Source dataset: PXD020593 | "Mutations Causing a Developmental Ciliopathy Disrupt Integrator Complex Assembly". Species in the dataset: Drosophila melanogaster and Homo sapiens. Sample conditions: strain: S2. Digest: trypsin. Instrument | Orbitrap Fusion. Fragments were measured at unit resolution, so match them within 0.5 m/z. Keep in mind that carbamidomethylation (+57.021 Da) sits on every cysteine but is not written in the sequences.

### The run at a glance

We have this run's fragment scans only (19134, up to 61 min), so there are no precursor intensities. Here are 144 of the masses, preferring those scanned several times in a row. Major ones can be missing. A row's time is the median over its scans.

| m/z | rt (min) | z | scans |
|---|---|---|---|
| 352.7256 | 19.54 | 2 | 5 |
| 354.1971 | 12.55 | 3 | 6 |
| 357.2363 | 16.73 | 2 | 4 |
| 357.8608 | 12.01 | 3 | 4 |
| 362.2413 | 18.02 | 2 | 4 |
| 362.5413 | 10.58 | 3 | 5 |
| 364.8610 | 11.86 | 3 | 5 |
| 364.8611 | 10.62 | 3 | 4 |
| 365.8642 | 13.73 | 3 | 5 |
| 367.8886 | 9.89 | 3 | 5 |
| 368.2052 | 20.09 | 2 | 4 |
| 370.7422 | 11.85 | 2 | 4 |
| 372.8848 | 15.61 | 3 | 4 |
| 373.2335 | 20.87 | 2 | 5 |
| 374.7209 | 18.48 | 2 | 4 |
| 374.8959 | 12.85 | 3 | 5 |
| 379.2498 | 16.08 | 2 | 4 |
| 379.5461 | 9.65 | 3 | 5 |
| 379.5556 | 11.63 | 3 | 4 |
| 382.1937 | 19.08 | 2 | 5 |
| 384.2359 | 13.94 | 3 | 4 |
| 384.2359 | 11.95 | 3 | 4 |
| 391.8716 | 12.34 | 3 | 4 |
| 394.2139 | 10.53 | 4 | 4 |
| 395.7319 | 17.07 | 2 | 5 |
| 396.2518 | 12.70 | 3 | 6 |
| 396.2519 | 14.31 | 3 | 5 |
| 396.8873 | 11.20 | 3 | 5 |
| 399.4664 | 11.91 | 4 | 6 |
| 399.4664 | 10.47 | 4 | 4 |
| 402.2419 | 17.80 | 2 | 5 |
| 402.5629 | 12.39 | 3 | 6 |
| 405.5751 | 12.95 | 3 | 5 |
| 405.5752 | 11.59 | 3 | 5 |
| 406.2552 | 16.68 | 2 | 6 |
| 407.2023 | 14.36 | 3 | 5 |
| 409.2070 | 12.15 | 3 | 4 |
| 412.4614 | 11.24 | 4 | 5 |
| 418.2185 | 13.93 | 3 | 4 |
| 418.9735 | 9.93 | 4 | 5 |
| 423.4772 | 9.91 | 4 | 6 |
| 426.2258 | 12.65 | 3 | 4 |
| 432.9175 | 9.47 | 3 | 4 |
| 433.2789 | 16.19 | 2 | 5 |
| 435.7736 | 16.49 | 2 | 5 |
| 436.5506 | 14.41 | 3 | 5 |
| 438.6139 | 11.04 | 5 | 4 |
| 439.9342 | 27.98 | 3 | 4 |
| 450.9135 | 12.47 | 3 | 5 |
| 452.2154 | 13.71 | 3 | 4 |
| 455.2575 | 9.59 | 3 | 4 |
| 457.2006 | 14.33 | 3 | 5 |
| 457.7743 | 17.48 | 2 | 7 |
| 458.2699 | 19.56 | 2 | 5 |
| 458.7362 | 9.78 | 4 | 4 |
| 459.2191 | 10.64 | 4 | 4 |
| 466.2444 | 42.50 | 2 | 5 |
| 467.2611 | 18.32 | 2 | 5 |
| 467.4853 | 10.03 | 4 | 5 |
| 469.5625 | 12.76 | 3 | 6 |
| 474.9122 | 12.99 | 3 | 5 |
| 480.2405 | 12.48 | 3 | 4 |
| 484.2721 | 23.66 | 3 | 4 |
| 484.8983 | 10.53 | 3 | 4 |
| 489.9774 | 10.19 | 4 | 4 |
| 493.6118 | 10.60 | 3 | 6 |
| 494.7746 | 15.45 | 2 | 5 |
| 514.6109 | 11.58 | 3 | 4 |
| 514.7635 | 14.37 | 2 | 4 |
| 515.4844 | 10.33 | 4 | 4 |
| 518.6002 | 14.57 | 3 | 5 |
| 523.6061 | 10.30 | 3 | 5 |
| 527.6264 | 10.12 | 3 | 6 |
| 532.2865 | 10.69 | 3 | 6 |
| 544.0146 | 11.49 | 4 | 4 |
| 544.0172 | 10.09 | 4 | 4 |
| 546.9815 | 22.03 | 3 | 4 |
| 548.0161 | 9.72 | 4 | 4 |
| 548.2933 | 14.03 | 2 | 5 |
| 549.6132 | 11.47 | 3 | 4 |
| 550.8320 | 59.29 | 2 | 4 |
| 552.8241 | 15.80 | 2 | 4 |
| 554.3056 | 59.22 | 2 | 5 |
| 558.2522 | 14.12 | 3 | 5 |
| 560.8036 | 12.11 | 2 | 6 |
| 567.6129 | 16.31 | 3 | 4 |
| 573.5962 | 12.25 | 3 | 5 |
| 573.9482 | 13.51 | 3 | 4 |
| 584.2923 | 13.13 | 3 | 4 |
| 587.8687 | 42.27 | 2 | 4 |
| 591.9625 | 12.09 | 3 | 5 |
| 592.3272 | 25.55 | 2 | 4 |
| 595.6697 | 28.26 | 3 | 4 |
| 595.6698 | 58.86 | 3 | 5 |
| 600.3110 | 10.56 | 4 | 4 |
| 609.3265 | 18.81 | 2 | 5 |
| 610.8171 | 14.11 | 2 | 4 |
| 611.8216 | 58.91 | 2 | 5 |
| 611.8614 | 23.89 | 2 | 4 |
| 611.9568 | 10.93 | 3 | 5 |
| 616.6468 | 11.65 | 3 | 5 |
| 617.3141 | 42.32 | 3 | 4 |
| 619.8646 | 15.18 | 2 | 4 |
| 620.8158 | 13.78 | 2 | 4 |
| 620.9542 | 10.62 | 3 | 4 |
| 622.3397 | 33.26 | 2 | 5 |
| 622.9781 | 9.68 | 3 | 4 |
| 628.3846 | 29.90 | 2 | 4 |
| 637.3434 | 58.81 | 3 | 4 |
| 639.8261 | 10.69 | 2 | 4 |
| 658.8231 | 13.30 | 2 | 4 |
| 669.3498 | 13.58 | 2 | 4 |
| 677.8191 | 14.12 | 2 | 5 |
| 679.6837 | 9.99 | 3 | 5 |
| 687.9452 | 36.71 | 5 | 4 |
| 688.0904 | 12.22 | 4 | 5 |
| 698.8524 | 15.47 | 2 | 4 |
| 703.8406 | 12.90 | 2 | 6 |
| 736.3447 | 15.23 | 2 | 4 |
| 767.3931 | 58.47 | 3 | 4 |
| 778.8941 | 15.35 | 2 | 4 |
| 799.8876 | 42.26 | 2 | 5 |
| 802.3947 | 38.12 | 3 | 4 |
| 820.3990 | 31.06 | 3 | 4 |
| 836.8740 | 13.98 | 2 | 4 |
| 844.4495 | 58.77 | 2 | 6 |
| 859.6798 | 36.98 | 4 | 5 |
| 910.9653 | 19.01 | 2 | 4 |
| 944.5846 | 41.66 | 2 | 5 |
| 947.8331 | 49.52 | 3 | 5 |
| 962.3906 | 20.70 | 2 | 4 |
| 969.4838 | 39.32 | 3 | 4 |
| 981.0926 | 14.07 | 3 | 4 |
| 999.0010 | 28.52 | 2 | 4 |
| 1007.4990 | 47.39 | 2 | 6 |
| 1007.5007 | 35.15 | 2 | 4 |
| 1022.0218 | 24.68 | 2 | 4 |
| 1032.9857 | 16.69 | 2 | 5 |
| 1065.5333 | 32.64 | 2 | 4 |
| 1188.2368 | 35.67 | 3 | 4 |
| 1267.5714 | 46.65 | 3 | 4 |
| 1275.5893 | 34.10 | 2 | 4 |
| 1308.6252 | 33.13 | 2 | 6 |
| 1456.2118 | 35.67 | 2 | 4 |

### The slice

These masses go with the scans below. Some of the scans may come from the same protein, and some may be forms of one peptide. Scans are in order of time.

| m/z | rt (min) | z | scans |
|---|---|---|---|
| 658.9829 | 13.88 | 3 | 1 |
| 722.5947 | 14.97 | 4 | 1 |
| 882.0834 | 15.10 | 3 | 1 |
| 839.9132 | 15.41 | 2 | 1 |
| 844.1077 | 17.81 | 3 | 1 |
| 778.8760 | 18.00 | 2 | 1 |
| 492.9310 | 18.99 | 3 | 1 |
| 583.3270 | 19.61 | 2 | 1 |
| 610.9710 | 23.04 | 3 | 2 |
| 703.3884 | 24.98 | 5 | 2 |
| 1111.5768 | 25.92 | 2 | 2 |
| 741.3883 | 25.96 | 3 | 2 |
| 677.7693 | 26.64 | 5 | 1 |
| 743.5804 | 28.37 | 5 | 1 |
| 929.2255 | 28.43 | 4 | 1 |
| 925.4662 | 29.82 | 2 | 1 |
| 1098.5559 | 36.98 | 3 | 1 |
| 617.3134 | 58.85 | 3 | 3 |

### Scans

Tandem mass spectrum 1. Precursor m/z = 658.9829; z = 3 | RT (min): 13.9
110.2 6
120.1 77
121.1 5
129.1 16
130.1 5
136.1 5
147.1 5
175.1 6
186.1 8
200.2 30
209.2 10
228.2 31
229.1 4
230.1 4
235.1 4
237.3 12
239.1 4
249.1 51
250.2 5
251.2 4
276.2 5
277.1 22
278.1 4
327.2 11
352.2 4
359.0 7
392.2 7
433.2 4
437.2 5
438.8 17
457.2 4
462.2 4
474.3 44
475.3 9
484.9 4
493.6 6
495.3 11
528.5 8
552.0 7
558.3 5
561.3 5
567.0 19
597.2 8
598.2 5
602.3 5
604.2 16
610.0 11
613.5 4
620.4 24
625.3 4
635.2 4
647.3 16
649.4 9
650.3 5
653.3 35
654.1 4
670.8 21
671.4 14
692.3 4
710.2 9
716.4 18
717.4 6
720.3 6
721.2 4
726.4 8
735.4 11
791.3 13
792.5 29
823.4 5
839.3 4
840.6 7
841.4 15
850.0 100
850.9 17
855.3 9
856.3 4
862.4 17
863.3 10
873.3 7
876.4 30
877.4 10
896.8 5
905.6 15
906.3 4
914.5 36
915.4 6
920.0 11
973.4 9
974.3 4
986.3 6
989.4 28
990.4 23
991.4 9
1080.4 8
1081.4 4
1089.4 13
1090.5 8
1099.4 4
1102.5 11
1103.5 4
Fragment assignments:
175.1,y1
276.2,y2
474.3,y4
602.3,y5
716.4,y7
876.4,y8
438.8,y8++
989.4,y9
495.3,y9++
1102.5,y10
552.0,y10++
620.4,y11++
670.8,y12++
735.4,y13++
792.5,y14++
850.0,y15++
914.5,y16++
610.0,y16+++
277.1,b2
392.2,b3
635.2,b5
873.3,b7
437.2,b7++
986.3,b8
1099.4,b9
457.2,y4-NH3
855.3,b7-H2O
249.1,a2
791.3,b14-NH3++ or b14-H2O++
653.3,precursor-H2O+++
120.1,imm. F
475.3,y4 M+1
717.4,y7 M+1
877.4,y8 M+1
1103.5,y10 M+1
Best candidate: FEDNETHIICGGKPTTR
Match probability: 0.99

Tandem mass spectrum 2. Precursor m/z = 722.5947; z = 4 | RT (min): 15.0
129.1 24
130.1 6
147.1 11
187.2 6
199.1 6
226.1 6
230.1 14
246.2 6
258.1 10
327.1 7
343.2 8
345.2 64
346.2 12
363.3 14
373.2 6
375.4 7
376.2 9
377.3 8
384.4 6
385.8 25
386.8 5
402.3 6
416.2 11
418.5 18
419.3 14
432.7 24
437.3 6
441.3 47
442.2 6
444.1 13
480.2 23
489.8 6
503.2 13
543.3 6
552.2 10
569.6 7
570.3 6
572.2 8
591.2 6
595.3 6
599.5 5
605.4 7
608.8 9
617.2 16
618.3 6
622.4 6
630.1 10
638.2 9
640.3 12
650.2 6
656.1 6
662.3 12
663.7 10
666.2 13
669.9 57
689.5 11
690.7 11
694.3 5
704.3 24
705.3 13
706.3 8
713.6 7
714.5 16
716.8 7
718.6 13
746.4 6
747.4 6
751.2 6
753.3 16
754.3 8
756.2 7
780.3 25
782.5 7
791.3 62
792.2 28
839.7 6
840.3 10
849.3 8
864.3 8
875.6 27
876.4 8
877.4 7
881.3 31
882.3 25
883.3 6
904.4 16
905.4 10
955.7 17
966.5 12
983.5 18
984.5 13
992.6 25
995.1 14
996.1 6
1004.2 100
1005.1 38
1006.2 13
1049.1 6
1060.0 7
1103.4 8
Fragment assignments:
147.1,y1
345.2,y3
416.2,y4
503.2,y5
617.2,y6
704.3,y7
791.3,y8
904.4,y9
689.5,y13++
782.5,y15++
840.3,y16++
875.6,y17++
955.7,y18++
1004.2,y19++
669.9,y19+++
849.3,y23+++
343.2,b3
480.2,b4
640.3,b5
753.3,b6
881.3,b7
441.3,b7++
489.8,b8++
992.6,b17++
1049.1,b18++
129.1,y1-H2O
230.1,y2-H2O
327.1,y3-H2O
226.1,b2-H2O
864.3,b7-NH3
983.5,b17-H2O++
618.3,y6 M+1
705.3,y7 M+1
754.3,b6 M+1
792.2,y8 M+1
905.4,y9 M+1
Best candidate: DKVHCIQPCADSVKDETISSNSAPTK
Match probability: 0.99

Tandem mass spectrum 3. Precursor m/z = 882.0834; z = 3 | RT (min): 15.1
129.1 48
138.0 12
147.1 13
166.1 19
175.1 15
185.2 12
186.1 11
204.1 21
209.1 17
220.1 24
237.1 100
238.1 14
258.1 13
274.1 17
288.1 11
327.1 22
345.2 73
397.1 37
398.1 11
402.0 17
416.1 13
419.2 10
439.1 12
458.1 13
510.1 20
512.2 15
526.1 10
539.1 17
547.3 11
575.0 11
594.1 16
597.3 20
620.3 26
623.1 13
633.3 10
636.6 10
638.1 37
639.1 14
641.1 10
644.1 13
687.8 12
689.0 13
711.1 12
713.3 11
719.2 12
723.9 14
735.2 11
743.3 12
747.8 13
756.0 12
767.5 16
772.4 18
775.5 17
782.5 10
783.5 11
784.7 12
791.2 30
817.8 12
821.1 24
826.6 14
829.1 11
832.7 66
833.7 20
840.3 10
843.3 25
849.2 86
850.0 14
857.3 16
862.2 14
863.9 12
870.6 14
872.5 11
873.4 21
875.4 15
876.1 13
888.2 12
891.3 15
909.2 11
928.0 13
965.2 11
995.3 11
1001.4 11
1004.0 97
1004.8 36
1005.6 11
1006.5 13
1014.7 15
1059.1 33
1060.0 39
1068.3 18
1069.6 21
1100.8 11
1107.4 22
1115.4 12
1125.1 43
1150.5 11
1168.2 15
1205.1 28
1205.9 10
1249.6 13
Relative to scan 2, the neutral mass is about 243.12 Da lighter. The peaks in common include that scan's y1, y3, y4, y8, y15++, y17++, y19++ and y23+++. Moved by the same mass: scan 2's b4 to 237.1 (b2 here), b5 to 397.1 (b3 here), b6 to 510.1 (b4 here), b7 to 638.1 (b5 here).
Fragment assignments:
147.1,y1
345.2,y3
416.1,y4
791.2,y8
782.5,y15++
875.4,y17++
1004.0,y19++
849.2,y23+++
237.1,b2
397.1,b3
510.1,b4
638.1,b5
735.2,b6
756.0,b13++
1014.7,b18++
129.1,y1-H2O
327.1,y3-H2O
1059.1,y20-H2O++
1150.5,b21++ or b10-H2O
1249.6,y12 or b23++
398.1,b3 M+1
639.1,b5 M+1
Best candidate: VHCIQPCADSVKDETISSNSAPTK
Match probability: 0.99

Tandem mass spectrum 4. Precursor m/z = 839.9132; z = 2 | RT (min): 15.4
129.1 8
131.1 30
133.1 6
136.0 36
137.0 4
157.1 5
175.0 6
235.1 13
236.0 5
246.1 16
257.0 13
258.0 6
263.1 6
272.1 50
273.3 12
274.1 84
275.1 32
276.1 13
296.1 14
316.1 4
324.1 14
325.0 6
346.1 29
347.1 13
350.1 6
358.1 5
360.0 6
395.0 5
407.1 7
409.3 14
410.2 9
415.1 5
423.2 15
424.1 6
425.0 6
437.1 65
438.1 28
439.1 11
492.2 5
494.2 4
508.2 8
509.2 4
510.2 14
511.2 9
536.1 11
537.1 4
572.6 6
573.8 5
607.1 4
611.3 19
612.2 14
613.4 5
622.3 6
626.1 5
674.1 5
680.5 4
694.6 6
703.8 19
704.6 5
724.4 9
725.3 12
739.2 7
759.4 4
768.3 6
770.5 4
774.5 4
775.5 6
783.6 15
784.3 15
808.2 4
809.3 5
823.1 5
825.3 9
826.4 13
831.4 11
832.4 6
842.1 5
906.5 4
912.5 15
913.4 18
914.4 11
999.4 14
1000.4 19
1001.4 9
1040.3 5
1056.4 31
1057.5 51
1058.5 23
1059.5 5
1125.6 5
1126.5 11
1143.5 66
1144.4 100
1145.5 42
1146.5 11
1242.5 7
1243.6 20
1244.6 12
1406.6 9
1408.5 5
Fragment assignments:
175.0,y1
272.1,y2
409.3,y3
510.2,y4
611.3,y5
724.4,y6
825.3,y7
912.5,y8
999.4,y9
1056.4,y10
1143.5,y11
703.8,y13++
783.6,y14++
274.1,b2
437.1,b3
536.1,b4
157.1,y1-H2O
492.2,y4-H2O
1125.6,y11-H2O
1126.5,y11-NH3
257.0,b2-NH3
246.1,a2
508.2,a4
136.0,imm. Y
537.1,b4 M+1
Best candidate: ICYVSGSSTLTTHPR
Match probability: 0.99

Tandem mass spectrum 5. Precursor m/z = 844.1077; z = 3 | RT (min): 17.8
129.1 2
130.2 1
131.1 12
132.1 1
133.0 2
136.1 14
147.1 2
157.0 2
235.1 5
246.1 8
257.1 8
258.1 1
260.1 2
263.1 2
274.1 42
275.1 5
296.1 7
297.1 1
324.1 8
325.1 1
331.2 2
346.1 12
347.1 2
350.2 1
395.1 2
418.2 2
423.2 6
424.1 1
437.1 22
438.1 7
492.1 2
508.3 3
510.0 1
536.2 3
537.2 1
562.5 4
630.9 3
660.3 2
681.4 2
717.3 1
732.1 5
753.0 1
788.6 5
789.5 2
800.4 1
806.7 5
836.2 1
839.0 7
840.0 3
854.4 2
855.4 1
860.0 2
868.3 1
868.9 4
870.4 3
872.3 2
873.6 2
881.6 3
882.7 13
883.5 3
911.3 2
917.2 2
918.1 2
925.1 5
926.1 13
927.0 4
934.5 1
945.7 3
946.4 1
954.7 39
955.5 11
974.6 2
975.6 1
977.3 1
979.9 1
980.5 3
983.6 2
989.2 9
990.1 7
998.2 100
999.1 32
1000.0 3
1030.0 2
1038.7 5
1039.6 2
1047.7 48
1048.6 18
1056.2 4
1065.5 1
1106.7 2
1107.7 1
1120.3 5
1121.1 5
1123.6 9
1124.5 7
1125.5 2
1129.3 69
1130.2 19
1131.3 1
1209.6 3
Against scan 4, this peptide measures about 851.49 Da heavier. Shared peaks include that scan's b2, b3 and b4. Shifted by that mass, divided by the ion's charge: scan 4's y2 to 1123.6 (y10 here), y13++ to 1129.3 (y21++ here).
Fragment assignments:
418.2,y4
1123.6,y10
681.4,y12++
732.1,y13++
788.6,y14++
839.0,y15++
882.7,y16++
926.1,y17++
954.7,y18++
998.2,y19++
1047.7,y20++
1129.3,y21++
274.1,b2
437.1,b3
536.2,b4
129.1,y1-H2O
989.2,y19-H2O++
246.1,a2
136.1,imm. Y
438.1,b3 M+1
537.2,b4 M+1
1124.5,y10 M+1
Best candidate: ICYVSGSSTLTTHPRPINQSALK
Match probability: 0.99

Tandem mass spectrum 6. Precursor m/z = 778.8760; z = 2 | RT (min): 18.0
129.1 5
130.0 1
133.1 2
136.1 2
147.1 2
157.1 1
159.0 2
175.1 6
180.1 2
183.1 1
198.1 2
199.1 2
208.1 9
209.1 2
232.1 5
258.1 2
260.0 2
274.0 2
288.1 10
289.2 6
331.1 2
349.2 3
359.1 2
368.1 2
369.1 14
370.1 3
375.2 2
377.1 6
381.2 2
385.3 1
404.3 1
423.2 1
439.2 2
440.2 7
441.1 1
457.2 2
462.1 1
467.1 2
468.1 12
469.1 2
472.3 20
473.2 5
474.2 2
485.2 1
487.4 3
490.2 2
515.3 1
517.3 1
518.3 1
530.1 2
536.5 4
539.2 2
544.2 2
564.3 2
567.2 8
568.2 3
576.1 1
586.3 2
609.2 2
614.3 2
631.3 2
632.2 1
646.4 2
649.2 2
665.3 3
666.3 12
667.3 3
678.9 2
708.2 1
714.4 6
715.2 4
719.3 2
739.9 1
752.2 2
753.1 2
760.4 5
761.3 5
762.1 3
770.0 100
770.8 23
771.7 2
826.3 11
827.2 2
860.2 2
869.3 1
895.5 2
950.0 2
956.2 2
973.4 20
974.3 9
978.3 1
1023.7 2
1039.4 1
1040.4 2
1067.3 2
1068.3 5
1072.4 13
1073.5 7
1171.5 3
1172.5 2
Fragment assignments:
175.1,y1
288.1,y2
375.2,y3
472.3,y4
609.2,y5
666.3,y6
826.3,y7
973.4,y8
1072.4,y9
1171.5,y10
586.3,y10++
649.2,y6-NH3
208.1,b2-H2O
369.1,b3-NH3
468.1,b4-NH3
567.2,b5-NH3
1068.3,b9-NH3
770.0,precursor-H2O++
370.1,b3-NH3 M+1
469.1,b4-NH3 M+1
473.2,y4 M+1
568.2,b5-NH3 M+1
667.3,y6 M+1
827.2,y7 M+1
974.3,y8 M+1
1073.5,y9 M+1
1172.5,y10 M+1
Best candidate: QPCVVFCGHPSLR
Match probability: 0.99

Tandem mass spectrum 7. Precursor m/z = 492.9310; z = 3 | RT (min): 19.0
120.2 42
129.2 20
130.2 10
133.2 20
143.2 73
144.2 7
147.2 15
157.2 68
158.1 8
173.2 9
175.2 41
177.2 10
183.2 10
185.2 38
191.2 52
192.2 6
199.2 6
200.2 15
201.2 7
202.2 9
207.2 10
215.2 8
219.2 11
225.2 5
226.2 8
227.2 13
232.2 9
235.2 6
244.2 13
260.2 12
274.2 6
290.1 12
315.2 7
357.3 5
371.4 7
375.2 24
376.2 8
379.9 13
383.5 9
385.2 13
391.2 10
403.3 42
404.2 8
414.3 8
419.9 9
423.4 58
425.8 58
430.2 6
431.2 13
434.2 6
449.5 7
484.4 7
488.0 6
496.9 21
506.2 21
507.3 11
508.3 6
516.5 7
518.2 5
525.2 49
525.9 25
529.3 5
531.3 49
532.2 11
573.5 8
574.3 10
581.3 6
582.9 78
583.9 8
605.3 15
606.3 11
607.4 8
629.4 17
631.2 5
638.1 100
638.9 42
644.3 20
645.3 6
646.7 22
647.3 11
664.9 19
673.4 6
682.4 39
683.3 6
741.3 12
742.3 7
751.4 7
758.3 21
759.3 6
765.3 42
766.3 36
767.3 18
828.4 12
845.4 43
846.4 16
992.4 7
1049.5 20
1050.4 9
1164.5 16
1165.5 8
Fragment assignments:
175.2,y1
290.1,y2
403.3,y3
202.2,y3++
531.3,y4
644.3,y5
758.3,y6
379.9,y6++
845.4,y7
423.4,y7++
992.4,y8
496.9,y8++
1049.5,y9
525.2,y9++
1164.5,y10
582.9,y10++
646.7,y11++
682.4,y12++
185.2,b2
385.2,y3-H2O
414.3,y7-H2O++
673.4,y12-H2O++
157.2,a2 or y1-H2O
120.2,imm. F
404.2,y3 M+1
532.2,y4 M+1
645.3,y5 M+1
759.3,y6 M+1
846.4,y7 M+1
1050.4,y9 M+1
1165.5,y10 M+1
Best candidate: LAQDGFSNIKLDR
Match probability: 0.99

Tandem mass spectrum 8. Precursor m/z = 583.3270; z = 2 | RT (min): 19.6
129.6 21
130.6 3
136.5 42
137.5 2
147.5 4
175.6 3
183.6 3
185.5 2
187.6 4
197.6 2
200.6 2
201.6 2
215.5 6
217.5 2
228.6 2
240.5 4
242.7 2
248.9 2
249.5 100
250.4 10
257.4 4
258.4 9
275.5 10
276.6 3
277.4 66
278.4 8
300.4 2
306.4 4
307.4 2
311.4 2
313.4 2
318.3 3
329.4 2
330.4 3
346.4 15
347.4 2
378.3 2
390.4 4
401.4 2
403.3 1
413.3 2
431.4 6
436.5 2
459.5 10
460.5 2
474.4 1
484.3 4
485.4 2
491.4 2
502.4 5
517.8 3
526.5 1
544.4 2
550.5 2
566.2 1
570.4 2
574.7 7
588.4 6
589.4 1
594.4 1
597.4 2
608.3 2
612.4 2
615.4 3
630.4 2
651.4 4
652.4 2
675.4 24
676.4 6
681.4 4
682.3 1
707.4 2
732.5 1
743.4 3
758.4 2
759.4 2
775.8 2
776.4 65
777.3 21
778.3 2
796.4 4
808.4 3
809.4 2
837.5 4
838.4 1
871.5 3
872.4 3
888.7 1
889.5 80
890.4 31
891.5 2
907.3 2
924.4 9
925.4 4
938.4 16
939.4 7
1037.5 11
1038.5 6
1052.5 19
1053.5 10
Fragment assignments:
275.5,y2
346.4,y3
459.5,y4
588.4,y5
675.4,y6
776.4,y7
889.5,y8
1052.5,y9
277.4,b2
390.4,b3
491.4,b4
707.4,b6
258.4,y2-NH3
758.4,y7-H2O
759.4,y7-NH3
249.5,a2
136.5,imm. Y
460.5,y4 M+1
589.4,y5 M+1
676.4,y6 M+1
777.3,y7 M+1
890.4,y8 M+1
1053.5,y9 M+1
Best candidate: IYITSELAQK
Match probability: 0.99

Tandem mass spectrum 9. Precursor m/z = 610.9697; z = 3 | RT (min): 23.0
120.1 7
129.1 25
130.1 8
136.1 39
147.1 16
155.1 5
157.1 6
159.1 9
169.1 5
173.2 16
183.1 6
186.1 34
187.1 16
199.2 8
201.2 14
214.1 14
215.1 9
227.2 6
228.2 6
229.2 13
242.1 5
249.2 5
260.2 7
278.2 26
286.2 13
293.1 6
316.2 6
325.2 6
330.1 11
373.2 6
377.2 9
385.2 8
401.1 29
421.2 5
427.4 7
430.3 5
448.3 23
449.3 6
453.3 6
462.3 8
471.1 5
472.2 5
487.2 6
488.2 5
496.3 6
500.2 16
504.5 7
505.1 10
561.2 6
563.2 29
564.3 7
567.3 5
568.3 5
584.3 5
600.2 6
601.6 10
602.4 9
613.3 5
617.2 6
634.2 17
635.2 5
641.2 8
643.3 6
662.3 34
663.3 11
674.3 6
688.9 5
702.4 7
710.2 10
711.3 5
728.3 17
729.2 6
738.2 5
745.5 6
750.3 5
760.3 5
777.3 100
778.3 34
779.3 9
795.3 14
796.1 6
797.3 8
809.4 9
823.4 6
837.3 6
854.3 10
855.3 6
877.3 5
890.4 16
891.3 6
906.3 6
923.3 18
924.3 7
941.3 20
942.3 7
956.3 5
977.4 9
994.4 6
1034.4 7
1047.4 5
Fragment assignments:
147.1,y1
278.2,y2
377.2,y3
448.3,y4
563.2,y5
662.3,y6
777.3,y7
890.4,y8
977.4,y9
1034.4,y10
745.5,y13++
809.4,y14++
214.1,b2
505.1,b4
634.2,b5
797.3,b6
854.3,b7
941.3,b8
471.1,b8++
728.3,b13++
129.1,y1-H2O
760.3,y7-NH3
487.2,b4-H2O
617.2,b5-NH3
837.3,b7-NH3
186.1,a2
136.1,imm. Y
449.3,y4 M+1
564.3,y5 M+1
635.2,b5 M+1
663.3,y6 M+1
778.3,y7 M+1
855.3,b7 M+1
891.3,y8 M+1
942.3,b8 M+1
Best candidate: NVKYEYGSIDVDAVMK
Match probability: 0.99

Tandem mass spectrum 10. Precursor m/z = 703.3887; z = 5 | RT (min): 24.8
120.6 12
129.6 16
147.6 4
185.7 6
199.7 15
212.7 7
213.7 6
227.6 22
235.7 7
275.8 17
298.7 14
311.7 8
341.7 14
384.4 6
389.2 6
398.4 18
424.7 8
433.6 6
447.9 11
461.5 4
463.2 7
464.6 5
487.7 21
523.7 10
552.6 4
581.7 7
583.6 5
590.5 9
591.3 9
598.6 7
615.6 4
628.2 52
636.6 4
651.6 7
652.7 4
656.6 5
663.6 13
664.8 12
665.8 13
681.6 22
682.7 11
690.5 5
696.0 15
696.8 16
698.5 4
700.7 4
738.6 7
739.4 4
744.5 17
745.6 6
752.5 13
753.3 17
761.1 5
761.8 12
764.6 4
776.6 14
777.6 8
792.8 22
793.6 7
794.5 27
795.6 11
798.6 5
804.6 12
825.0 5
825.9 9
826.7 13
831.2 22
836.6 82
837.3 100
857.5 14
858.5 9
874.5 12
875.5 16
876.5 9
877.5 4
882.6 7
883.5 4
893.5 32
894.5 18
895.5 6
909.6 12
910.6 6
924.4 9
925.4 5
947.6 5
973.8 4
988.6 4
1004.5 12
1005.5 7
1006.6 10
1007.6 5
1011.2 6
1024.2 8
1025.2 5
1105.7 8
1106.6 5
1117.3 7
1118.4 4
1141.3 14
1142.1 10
Fragment assignments:
744.5,y6
857.5,y7
1004.5,y8
909.6,y16++
973.8,y17++
1024.2,y18++
1105.7,y19++
1141.3,y20++
836.6,y22+++
874.5,y23+++
681.6,b6
794.5,b7
893.5,b8
1006.6,b9
837.3,b23+++
776.6,b7-H2O
875.5,b8-H2O
682.7,b6 M+1
745.6,y6 M+1
777.6,b7-H2O M+1
795.6,b7 M+1
858.5,y7 M+1
876.5,b8-H2O M+1
894.5,b8 M+1
1005.5,y8 M+1
1007.6,b9 M+1
Best candidate: ELKPNVLVIPEAYTKPHPSAPNLFIEQPDKK
Match probability: 0.99

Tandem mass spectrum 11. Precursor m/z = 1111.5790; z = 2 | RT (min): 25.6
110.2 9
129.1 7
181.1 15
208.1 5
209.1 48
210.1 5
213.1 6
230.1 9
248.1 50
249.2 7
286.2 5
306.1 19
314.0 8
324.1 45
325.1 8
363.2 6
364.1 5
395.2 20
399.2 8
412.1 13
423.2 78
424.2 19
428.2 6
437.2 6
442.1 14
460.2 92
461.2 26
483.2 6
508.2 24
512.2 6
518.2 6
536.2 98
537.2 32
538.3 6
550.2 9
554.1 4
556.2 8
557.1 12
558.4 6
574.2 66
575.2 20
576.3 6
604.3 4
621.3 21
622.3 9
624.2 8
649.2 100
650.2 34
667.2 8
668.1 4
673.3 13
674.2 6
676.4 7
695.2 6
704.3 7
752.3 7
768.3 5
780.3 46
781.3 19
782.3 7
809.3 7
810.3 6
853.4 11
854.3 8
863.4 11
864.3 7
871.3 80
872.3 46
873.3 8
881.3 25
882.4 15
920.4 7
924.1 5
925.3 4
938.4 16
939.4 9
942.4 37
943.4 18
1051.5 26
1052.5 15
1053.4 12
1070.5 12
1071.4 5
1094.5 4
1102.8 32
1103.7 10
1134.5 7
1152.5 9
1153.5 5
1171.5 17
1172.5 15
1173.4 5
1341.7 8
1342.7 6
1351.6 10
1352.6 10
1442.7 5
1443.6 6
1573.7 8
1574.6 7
Fragment assignments:
248.1,y2
363.2,y3
460.2,y4
574.2,y5
673.3,y6
871.3,y8
942.4,y9
1070.5,y10
1171.5,y11
1341.7,y13
1442.7,y14
1573.7,y15
209.1,b2
324.1,b3
423.2,b4
536.2,b5
649.2,b6
780.3,b7
881.3,b8
938.4,b9
1051.5,b10
1152.5,b11
1351.6,b13
129.1,y1-H2O
230.1,y2-H2O
442.1,y4-H2O
556.2,y5-H2O
557.1,y5-NH3
306.1,b3-H2O
518.2,b5-H2O
863.4,b8-H2O
920.4,b9-H2O
1134.5,b11-H2O
181.1,a2
395.2,a4
508.2,a5
621.3,a6
752.3,a7
853.4,a8 or y8-H2O
1102.8,precursor-H2O++
424.2,b4 M+1
461.2,y4 M+1
537.2,b5 M+1
575.2,y5 M+1
650.2,b6 M+1
674.2,y6 M+1
781.3,b7 M+1
864.3,b8-H2O M+1
872.3,y8 M+1
882.4,b8 M+1
939.4,b9 M+1
943.4,y9 M+1
1071.4,y10 M+1
1172.5,y11 M+1
1342.7,y13 M+1
1352.6,b13 M+1
1443.6,y14 M+1
1574.6,y15 M+1
Best candidate: HADVLIMTGLTQAPTVNPDTK
Match probability: 0.99

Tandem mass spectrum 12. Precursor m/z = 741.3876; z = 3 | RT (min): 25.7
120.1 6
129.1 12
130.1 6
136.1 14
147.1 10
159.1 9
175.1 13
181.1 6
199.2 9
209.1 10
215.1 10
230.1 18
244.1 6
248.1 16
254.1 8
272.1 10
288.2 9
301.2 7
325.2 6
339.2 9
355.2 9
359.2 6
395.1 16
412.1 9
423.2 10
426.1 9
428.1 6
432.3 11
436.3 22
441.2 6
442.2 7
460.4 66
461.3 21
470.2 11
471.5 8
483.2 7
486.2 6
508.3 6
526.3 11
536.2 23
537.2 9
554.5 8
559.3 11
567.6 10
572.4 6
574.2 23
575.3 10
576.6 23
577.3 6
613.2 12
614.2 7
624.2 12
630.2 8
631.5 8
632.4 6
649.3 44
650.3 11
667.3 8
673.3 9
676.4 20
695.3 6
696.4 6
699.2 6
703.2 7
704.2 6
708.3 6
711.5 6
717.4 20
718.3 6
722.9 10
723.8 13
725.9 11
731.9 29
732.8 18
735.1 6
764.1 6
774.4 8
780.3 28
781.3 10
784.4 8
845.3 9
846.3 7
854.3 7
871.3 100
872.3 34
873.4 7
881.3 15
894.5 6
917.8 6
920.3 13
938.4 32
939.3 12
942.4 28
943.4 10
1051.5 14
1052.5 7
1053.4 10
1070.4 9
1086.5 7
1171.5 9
The same neutral mass as scan 11, in a different charge state and at about the same time. Recurring here: that scan's y2, y4, y5, y6, y8, y9, y10 and y11.
Fragment assignments:
147.1,y1
248.1,y2
460.4,y4
574.2,y5
673.3,y6
774.4,y7
871.3,y8
436.3,y8++
942.4,y9
1070.4,y10
1171.5,y11
209.1,b2
423.2,b4
649.3,b6
325.2,b6++
780.3,b7
881.3,b8
441.2,b8++
938.4,b9
1051.5,b10
526.3,b10++
676.4,b13++
230.1,y2-H2O
442.2,y4-H2O
854.3,y8-NH3
1053.4,y10-NH3
667.3,b13-H2O++
181.1,a2
395.1,a4
536.2,b5 or y10++
461.3,y4 M+1
575.3,y5 M+1
650.3,b6 M+1
781.3,b7 M+1
872.3,y8 M+1
939.3,b9 M+1
943.4,y9 M+1
1052.5,b10 M+1
Best candidate: HADVLIMTGLTQAPTVNPDTK
Match probability: 0.99

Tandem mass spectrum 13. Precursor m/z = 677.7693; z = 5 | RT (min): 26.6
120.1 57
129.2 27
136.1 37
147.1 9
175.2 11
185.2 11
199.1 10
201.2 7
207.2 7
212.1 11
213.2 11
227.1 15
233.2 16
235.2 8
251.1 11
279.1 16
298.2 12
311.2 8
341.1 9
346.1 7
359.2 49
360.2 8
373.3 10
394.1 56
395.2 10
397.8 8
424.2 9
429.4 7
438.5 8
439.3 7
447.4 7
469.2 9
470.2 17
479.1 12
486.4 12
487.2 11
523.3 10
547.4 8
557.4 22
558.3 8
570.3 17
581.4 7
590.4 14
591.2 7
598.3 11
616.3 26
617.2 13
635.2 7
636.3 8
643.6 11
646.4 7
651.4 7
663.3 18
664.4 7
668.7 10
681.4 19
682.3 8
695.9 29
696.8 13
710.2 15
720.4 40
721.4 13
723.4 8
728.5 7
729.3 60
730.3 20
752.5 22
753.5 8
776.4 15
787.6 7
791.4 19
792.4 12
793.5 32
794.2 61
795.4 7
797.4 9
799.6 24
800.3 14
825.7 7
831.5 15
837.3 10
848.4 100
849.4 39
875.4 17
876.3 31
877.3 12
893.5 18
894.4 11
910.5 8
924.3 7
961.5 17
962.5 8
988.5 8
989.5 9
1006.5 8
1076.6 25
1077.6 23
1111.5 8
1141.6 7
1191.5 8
Relative to scan 10, the neutral mass is about 128.10 Da lighter. The peaks in common include scan 10's b6, b8 and b9. Shifted by that mass: scan 10's y6 to 616.3 (y5 here), y7 to 729.3 (y6 here), y8 to 876.3 (y7 here).
Fragment assignments:
147.1,y1
359.2,y3
487.2,y4
616.3,y5
729.3,y6
876.3,y7
989.5,y8
636.3,y11++
728.5,y13++
681.4,b6
397.8,b7++
893.5,b8
447.4,b8++
1006.5,b9
848.4,b15++
469.2,y4-H2O
470.2,y4-NH3
663.3,b6-H2O
776.4,b7-H2O
988.5,b9-H2O
341.1,y3-H2O or b6++
598.3,y5-H2O or b16+++
120.1,imm. F
136.1,imm. Y
360.2,y3 M+1
617.2,y5 M+1
682.3,b6 M+1
730.3,y6 M+1
877.3,y7 M+1
894.4,b8 M+1
Best candidate: ELKPNVLVIPEAYTKPHPSAPNLFIEQPDK
Match probability: 0.99

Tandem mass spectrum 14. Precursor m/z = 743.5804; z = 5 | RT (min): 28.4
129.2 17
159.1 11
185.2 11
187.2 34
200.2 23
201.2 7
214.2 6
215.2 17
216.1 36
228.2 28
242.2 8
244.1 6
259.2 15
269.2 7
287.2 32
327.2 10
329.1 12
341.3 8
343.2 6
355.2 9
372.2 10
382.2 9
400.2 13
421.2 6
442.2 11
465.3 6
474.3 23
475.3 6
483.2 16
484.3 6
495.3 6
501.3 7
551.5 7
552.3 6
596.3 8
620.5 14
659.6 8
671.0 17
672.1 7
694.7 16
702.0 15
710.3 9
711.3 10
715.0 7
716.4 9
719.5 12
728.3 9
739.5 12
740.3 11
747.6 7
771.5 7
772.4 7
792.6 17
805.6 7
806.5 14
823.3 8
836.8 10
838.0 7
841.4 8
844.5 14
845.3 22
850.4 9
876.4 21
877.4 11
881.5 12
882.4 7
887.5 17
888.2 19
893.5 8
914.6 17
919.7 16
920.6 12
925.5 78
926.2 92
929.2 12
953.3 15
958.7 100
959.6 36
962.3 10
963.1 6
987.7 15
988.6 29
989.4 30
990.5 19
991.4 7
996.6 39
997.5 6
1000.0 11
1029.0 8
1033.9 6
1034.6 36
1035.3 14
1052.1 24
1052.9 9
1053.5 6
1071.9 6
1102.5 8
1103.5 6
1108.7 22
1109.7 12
Relative to scan 1, the neutral mass is about 1738.94 Da heavier. Shared peaks include that scan's y8, y9, y9++, y10, y11++, y12++, y14++ and y16++.
Fragment assignments:
474.3,y4
716.4,y7
876.4,y8
989.4,y9
495.3,y9++
1102.5,y10
620.5,y11++
671.0,y12++
792.6,y14++
914.6,y16++
1052.1,y18++
1108.7,y19++
925.5,y24+++
958.7,y25+++
996.6,y26+++
1034.6,y27+++
159.1,b2
216.1,b3
287.2,b4
400.2,b5
501.3,b6
728.3,b8
269.2,b4-H2O
382.2,b5-H2O
483.2,b6-H2O
596.3,b7-H2O
372.2,a5
259.2,y2-NH3 or a4
475.3,y4 M+1
484.3,b6-H2O M+1
877.4,y8 M+1
990.5,y9 M+1
1103.5,y10 M+1
Best candidate: TGGALTLNLVNEDTVIKFEDNETHIICGGKPTTR
Match probability: 0.99

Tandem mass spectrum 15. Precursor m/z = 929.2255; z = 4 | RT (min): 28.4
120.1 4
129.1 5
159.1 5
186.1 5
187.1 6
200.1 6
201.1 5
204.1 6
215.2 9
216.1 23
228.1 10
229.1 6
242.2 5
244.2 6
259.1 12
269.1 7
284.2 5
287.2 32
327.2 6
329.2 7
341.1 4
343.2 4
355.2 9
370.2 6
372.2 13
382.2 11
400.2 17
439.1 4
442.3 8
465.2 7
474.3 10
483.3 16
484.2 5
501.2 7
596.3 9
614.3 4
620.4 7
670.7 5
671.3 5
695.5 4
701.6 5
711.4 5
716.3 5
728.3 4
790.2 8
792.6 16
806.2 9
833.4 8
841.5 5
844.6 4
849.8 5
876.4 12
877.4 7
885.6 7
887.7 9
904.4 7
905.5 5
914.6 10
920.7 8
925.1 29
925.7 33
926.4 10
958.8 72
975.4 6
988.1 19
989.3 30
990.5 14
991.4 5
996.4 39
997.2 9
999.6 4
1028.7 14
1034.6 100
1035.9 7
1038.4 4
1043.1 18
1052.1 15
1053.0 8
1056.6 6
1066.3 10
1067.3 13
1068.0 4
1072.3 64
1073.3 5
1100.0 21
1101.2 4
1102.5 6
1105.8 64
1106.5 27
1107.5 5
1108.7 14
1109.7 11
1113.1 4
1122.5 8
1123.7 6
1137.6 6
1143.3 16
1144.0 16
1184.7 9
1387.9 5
Same neutral mass as scan 14, in a different charge state and at about the same time. Recurring here: scan 14's y14++, y16++, y18++, y19++, y24+++, y25+++, y26+++ and y27+++.
Fragment assignments:
474.3,y4
716.3,y7
876.4,y8
989.3,y9
1102.5,y10
792.6,y14++
914.6,y16++
988.1,y17++
1052.1,y18++
1108.7,y19++
887.7,y23+++
1387.9,y24++
925.7,y24+++
958.8,y25+++
996.4,y26+++
1034.6,y27+++
1072.3,y28+++
1105.8,y29+++
1143.3,y30+++
159.1,b2
216.1,b3
287.2,b4
400.2,b5
501.2,b6
614.3,b7
728.3,b8
841.5,b9
1066.3,b20++
1043.1,y18-H2O++
269.1,b4-H2O
382.2,b5-H2O
483.3,b6-H2O
596.3,b7-H2O
711.4,b8-NH3
372.2,a5
259.1,y2-NH3 or a4
925.1,precursor-H2O++++
120.1,imm. F
484.2,b6-H2O M+1
877.4,y8 M+1
990.5,y9 M+1
Best candidate: TGGALTLNLVNEDTVIKFEDNETHIICGGKPTTR
Match probability: 0.99

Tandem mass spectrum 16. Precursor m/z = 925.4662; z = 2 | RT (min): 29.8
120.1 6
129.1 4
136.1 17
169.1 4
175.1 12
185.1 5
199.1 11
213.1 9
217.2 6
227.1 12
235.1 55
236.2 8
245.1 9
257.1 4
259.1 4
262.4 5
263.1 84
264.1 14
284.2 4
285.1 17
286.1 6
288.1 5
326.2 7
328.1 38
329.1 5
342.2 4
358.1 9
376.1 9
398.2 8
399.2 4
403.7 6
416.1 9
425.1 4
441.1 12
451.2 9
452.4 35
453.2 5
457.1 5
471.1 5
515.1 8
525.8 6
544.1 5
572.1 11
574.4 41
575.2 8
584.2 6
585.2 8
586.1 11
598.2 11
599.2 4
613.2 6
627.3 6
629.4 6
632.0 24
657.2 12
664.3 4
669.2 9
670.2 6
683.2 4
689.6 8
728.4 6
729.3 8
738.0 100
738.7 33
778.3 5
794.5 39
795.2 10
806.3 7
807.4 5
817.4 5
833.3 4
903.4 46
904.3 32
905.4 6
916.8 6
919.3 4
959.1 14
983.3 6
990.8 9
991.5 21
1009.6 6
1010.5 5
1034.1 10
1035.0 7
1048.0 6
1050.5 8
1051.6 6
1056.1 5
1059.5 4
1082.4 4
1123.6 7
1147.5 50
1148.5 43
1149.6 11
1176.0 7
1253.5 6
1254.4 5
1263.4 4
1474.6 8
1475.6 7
Fragment assignments:
175.1,y1
288.1,y2
451.2,y3
598.2,y4
669.2,y5
806.3,y6
903.4,y7
452.4,y7++
1050.5,y8
525.8,y8++
1147.5,y9
574.4,y9++
632.0,y10++
689.6,y11++
1474.6,y12
738.0,y12++
794.5,y13++
263.1,b2
376.1,b3
245.1,b2-H2O
358.1,b3-H2O
235.1,a2
120.1,imm. F
136.1,imm. Y
599.2,y4 M+1
904.3,y7 M+1
1051.6,y8 M+1
1148.5,y9 M+1
1475.6,y12 M+1
Best candidate: VYLPDDPFPHAFYLR
Match probability: 0.99

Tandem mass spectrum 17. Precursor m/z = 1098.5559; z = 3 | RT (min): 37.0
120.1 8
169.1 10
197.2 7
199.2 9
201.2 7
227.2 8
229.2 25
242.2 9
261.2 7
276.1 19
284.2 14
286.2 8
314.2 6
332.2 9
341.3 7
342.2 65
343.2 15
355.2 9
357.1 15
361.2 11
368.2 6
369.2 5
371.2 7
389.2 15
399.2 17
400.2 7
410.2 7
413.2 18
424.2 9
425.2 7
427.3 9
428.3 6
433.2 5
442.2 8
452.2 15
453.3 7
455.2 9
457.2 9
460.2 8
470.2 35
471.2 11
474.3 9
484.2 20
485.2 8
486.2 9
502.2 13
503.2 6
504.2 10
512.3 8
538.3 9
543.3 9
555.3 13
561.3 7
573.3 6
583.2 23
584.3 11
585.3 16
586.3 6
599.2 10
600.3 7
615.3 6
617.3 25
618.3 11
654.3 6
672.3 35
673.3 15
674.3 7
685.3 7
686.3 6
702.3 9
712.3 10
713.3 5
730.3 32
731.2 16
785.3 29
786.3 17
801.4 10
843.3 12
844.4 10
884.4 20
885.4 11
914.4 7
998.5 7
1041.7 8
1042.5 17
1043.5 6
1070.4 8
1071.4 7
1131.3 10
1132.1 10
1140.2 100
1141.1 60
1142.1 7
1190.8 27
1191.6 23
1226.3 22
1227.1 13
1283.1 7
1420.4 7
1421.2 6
Fragment assignments:
276.1,y2
413.2,y3
484.2,y4
585.3,y5
672.3,y6
785.3,y7
884.4,y8
1070.4,y9
1140.2,y21++
1190.8,y22++
1226.3,y23++
1420.4,y27++
229.2,b2
342.2,b3
455.2,b4
512.3,b5
583.2,b6
730.3,b7
843.3,b8
914.4,b9
654.3,y6-H2O
712.3,b7-H2O
201.2,a2
314.2,a3
427.3,a4
555.3,a6
120.1,imm. F
485.2,y4 M+1
584.3,b6 M+1
586.3,y5 M+1
673.3,y6 M+1
713.3,b7-H2O M+1
731.2,b7 M+1
786.3,y7 M+1
885.4,y8 M+1
1071.4,y9 M+1
Best candidate: LDILGAFIATPVSSGYCLGSSNWVLSTAHEK
Match probability: 0.99

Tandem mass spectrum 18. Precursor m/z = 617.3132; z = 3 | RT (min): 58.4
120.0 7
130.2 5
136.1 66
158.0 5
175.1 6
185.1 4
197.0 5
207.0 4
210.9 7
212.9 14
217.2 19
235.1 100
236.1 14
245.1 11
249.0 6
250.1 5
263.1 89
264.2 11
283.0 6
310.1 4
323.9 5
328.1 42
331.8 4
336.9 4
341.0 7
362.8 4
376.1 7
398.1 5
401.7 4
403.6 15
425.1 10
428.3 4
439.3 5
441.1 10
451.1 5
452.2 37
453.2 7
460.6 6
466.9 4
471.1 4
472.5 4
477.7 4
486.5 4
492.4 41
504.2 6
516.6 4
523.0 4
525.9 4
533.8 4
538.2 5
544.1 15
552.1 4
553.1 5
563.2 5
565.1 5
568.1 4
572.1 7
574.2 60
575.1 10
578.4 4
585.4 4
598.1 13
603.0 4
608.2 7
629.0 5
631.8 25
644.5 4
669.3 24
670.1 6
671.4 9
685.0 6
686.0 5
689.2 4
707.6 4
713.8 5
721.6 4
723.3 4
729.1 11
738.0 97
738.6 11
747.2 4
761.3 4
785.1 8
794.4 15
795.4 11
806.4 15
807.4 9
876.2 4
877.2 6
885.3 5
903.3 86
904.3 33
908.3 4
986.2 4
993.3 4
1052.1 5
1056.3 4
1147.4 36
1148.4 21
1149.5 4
The same neutral mass as scan 16, at another charge, but 29 min later. Shared peaks include that scan's y7++, y8++, y9, y9++, y10++, y11++, y12++ and y13++.
Fragment assignments:
175.1,y1
451.1,y3
598.1,y4
669.3,y5
806.4,y6
403.6,y6++
903.3,y7
452.2,y7++
525.9,y8++
1147.4,y9
574.2,y9++
631.8,y10++
689.2,y11++
738.0,y12++
492.4,y12+++
794.4,y13++
263.1,b2
376.1,b3
158.0,y1-NH3
245.1,b2-H2O
235.1,a2
120.0,imm. F
136.1,imm. Y
670.1,y5 M+1
807.4,y6 M+1
904.3,y7 M+1
1148.4,y9 M+1
Best candidate: VYLPDDPFPHAFYLR
Match probability: 0.99

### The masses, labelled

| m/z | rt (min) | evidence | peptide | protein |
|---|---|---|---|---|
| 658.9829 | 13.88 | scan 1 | FEDNETHIICGGKPTTR | IntS9 |
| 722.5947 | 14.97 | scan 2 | DKVHCIQPCADSVKDETISSNSAPTK | IntS9 |
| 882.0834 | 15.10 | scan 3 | VHCIQPCADSVKDETISSNSAPTK | IntS9 |
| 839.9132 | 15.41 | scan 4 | ICYVSGSSTLTTHPR | IntS9 |
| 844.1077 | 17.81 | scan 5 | ICYVSGSSTLTTHPRPINQSALK | IntS9 |
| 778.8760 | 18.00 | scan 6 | QPCVVFCGHPSLR | IntS9 |
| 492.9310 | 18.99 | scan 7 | LAQDGFSNIKLDR | IntS9 |
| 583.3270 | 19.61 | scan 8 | IYITSELAQK | IntS9 |
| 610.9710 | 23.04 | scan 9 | NVKYEYGSIDVDAVMK | IntS9 |
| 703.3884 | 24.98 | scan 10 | ELKPNVLVIPEAYTKPHPSAPNLFIEQPDKK | IntS9 |
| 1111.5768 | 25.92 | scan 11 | HADVLIMTGLTQAPTVNPDTK | IntS9 |
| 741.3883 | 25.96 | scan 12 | HADVLIMTGLTQAPTVNPDTK | IntS9 |
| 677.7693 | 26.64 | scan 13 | ELKPNVLVIPEAYTKPHPSAPNLFIEQPDK | IntS9 |
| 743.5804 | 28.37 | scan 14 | TGGALTLNLVNEDTVIKFEDNETHIICGGKPTTR | IntS9 |
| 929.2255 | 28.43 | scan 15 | TGGALTLNLVNEDTVIKFEDNETHIICGGKPTTR | IntS9 |
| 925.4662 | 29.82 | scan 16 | VYLPDDPFPHAFYLR | IntS9 |
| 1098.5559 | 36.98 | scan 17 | LDILGAFIATPVSSGYCLGSSNWVLSTAHEK | IntS9 |
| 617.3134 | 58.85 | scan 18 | VYLPDDPFPHAFYLR | IntS9 |

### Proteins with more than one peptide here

- Scans 1, 2, 3, 4, 5, 6, 7, 8, 9, 10, 11, 12, 13, 14, 15, 16, 17 and 18: 15 peptides of Integrator complex subunit 9 (IntS9, Q95TS5). These scans cover residues 202-276, 354-368, 389-401, 463-493, 514-523, 546-571, 577-592 and 594-640 of its 654 residues.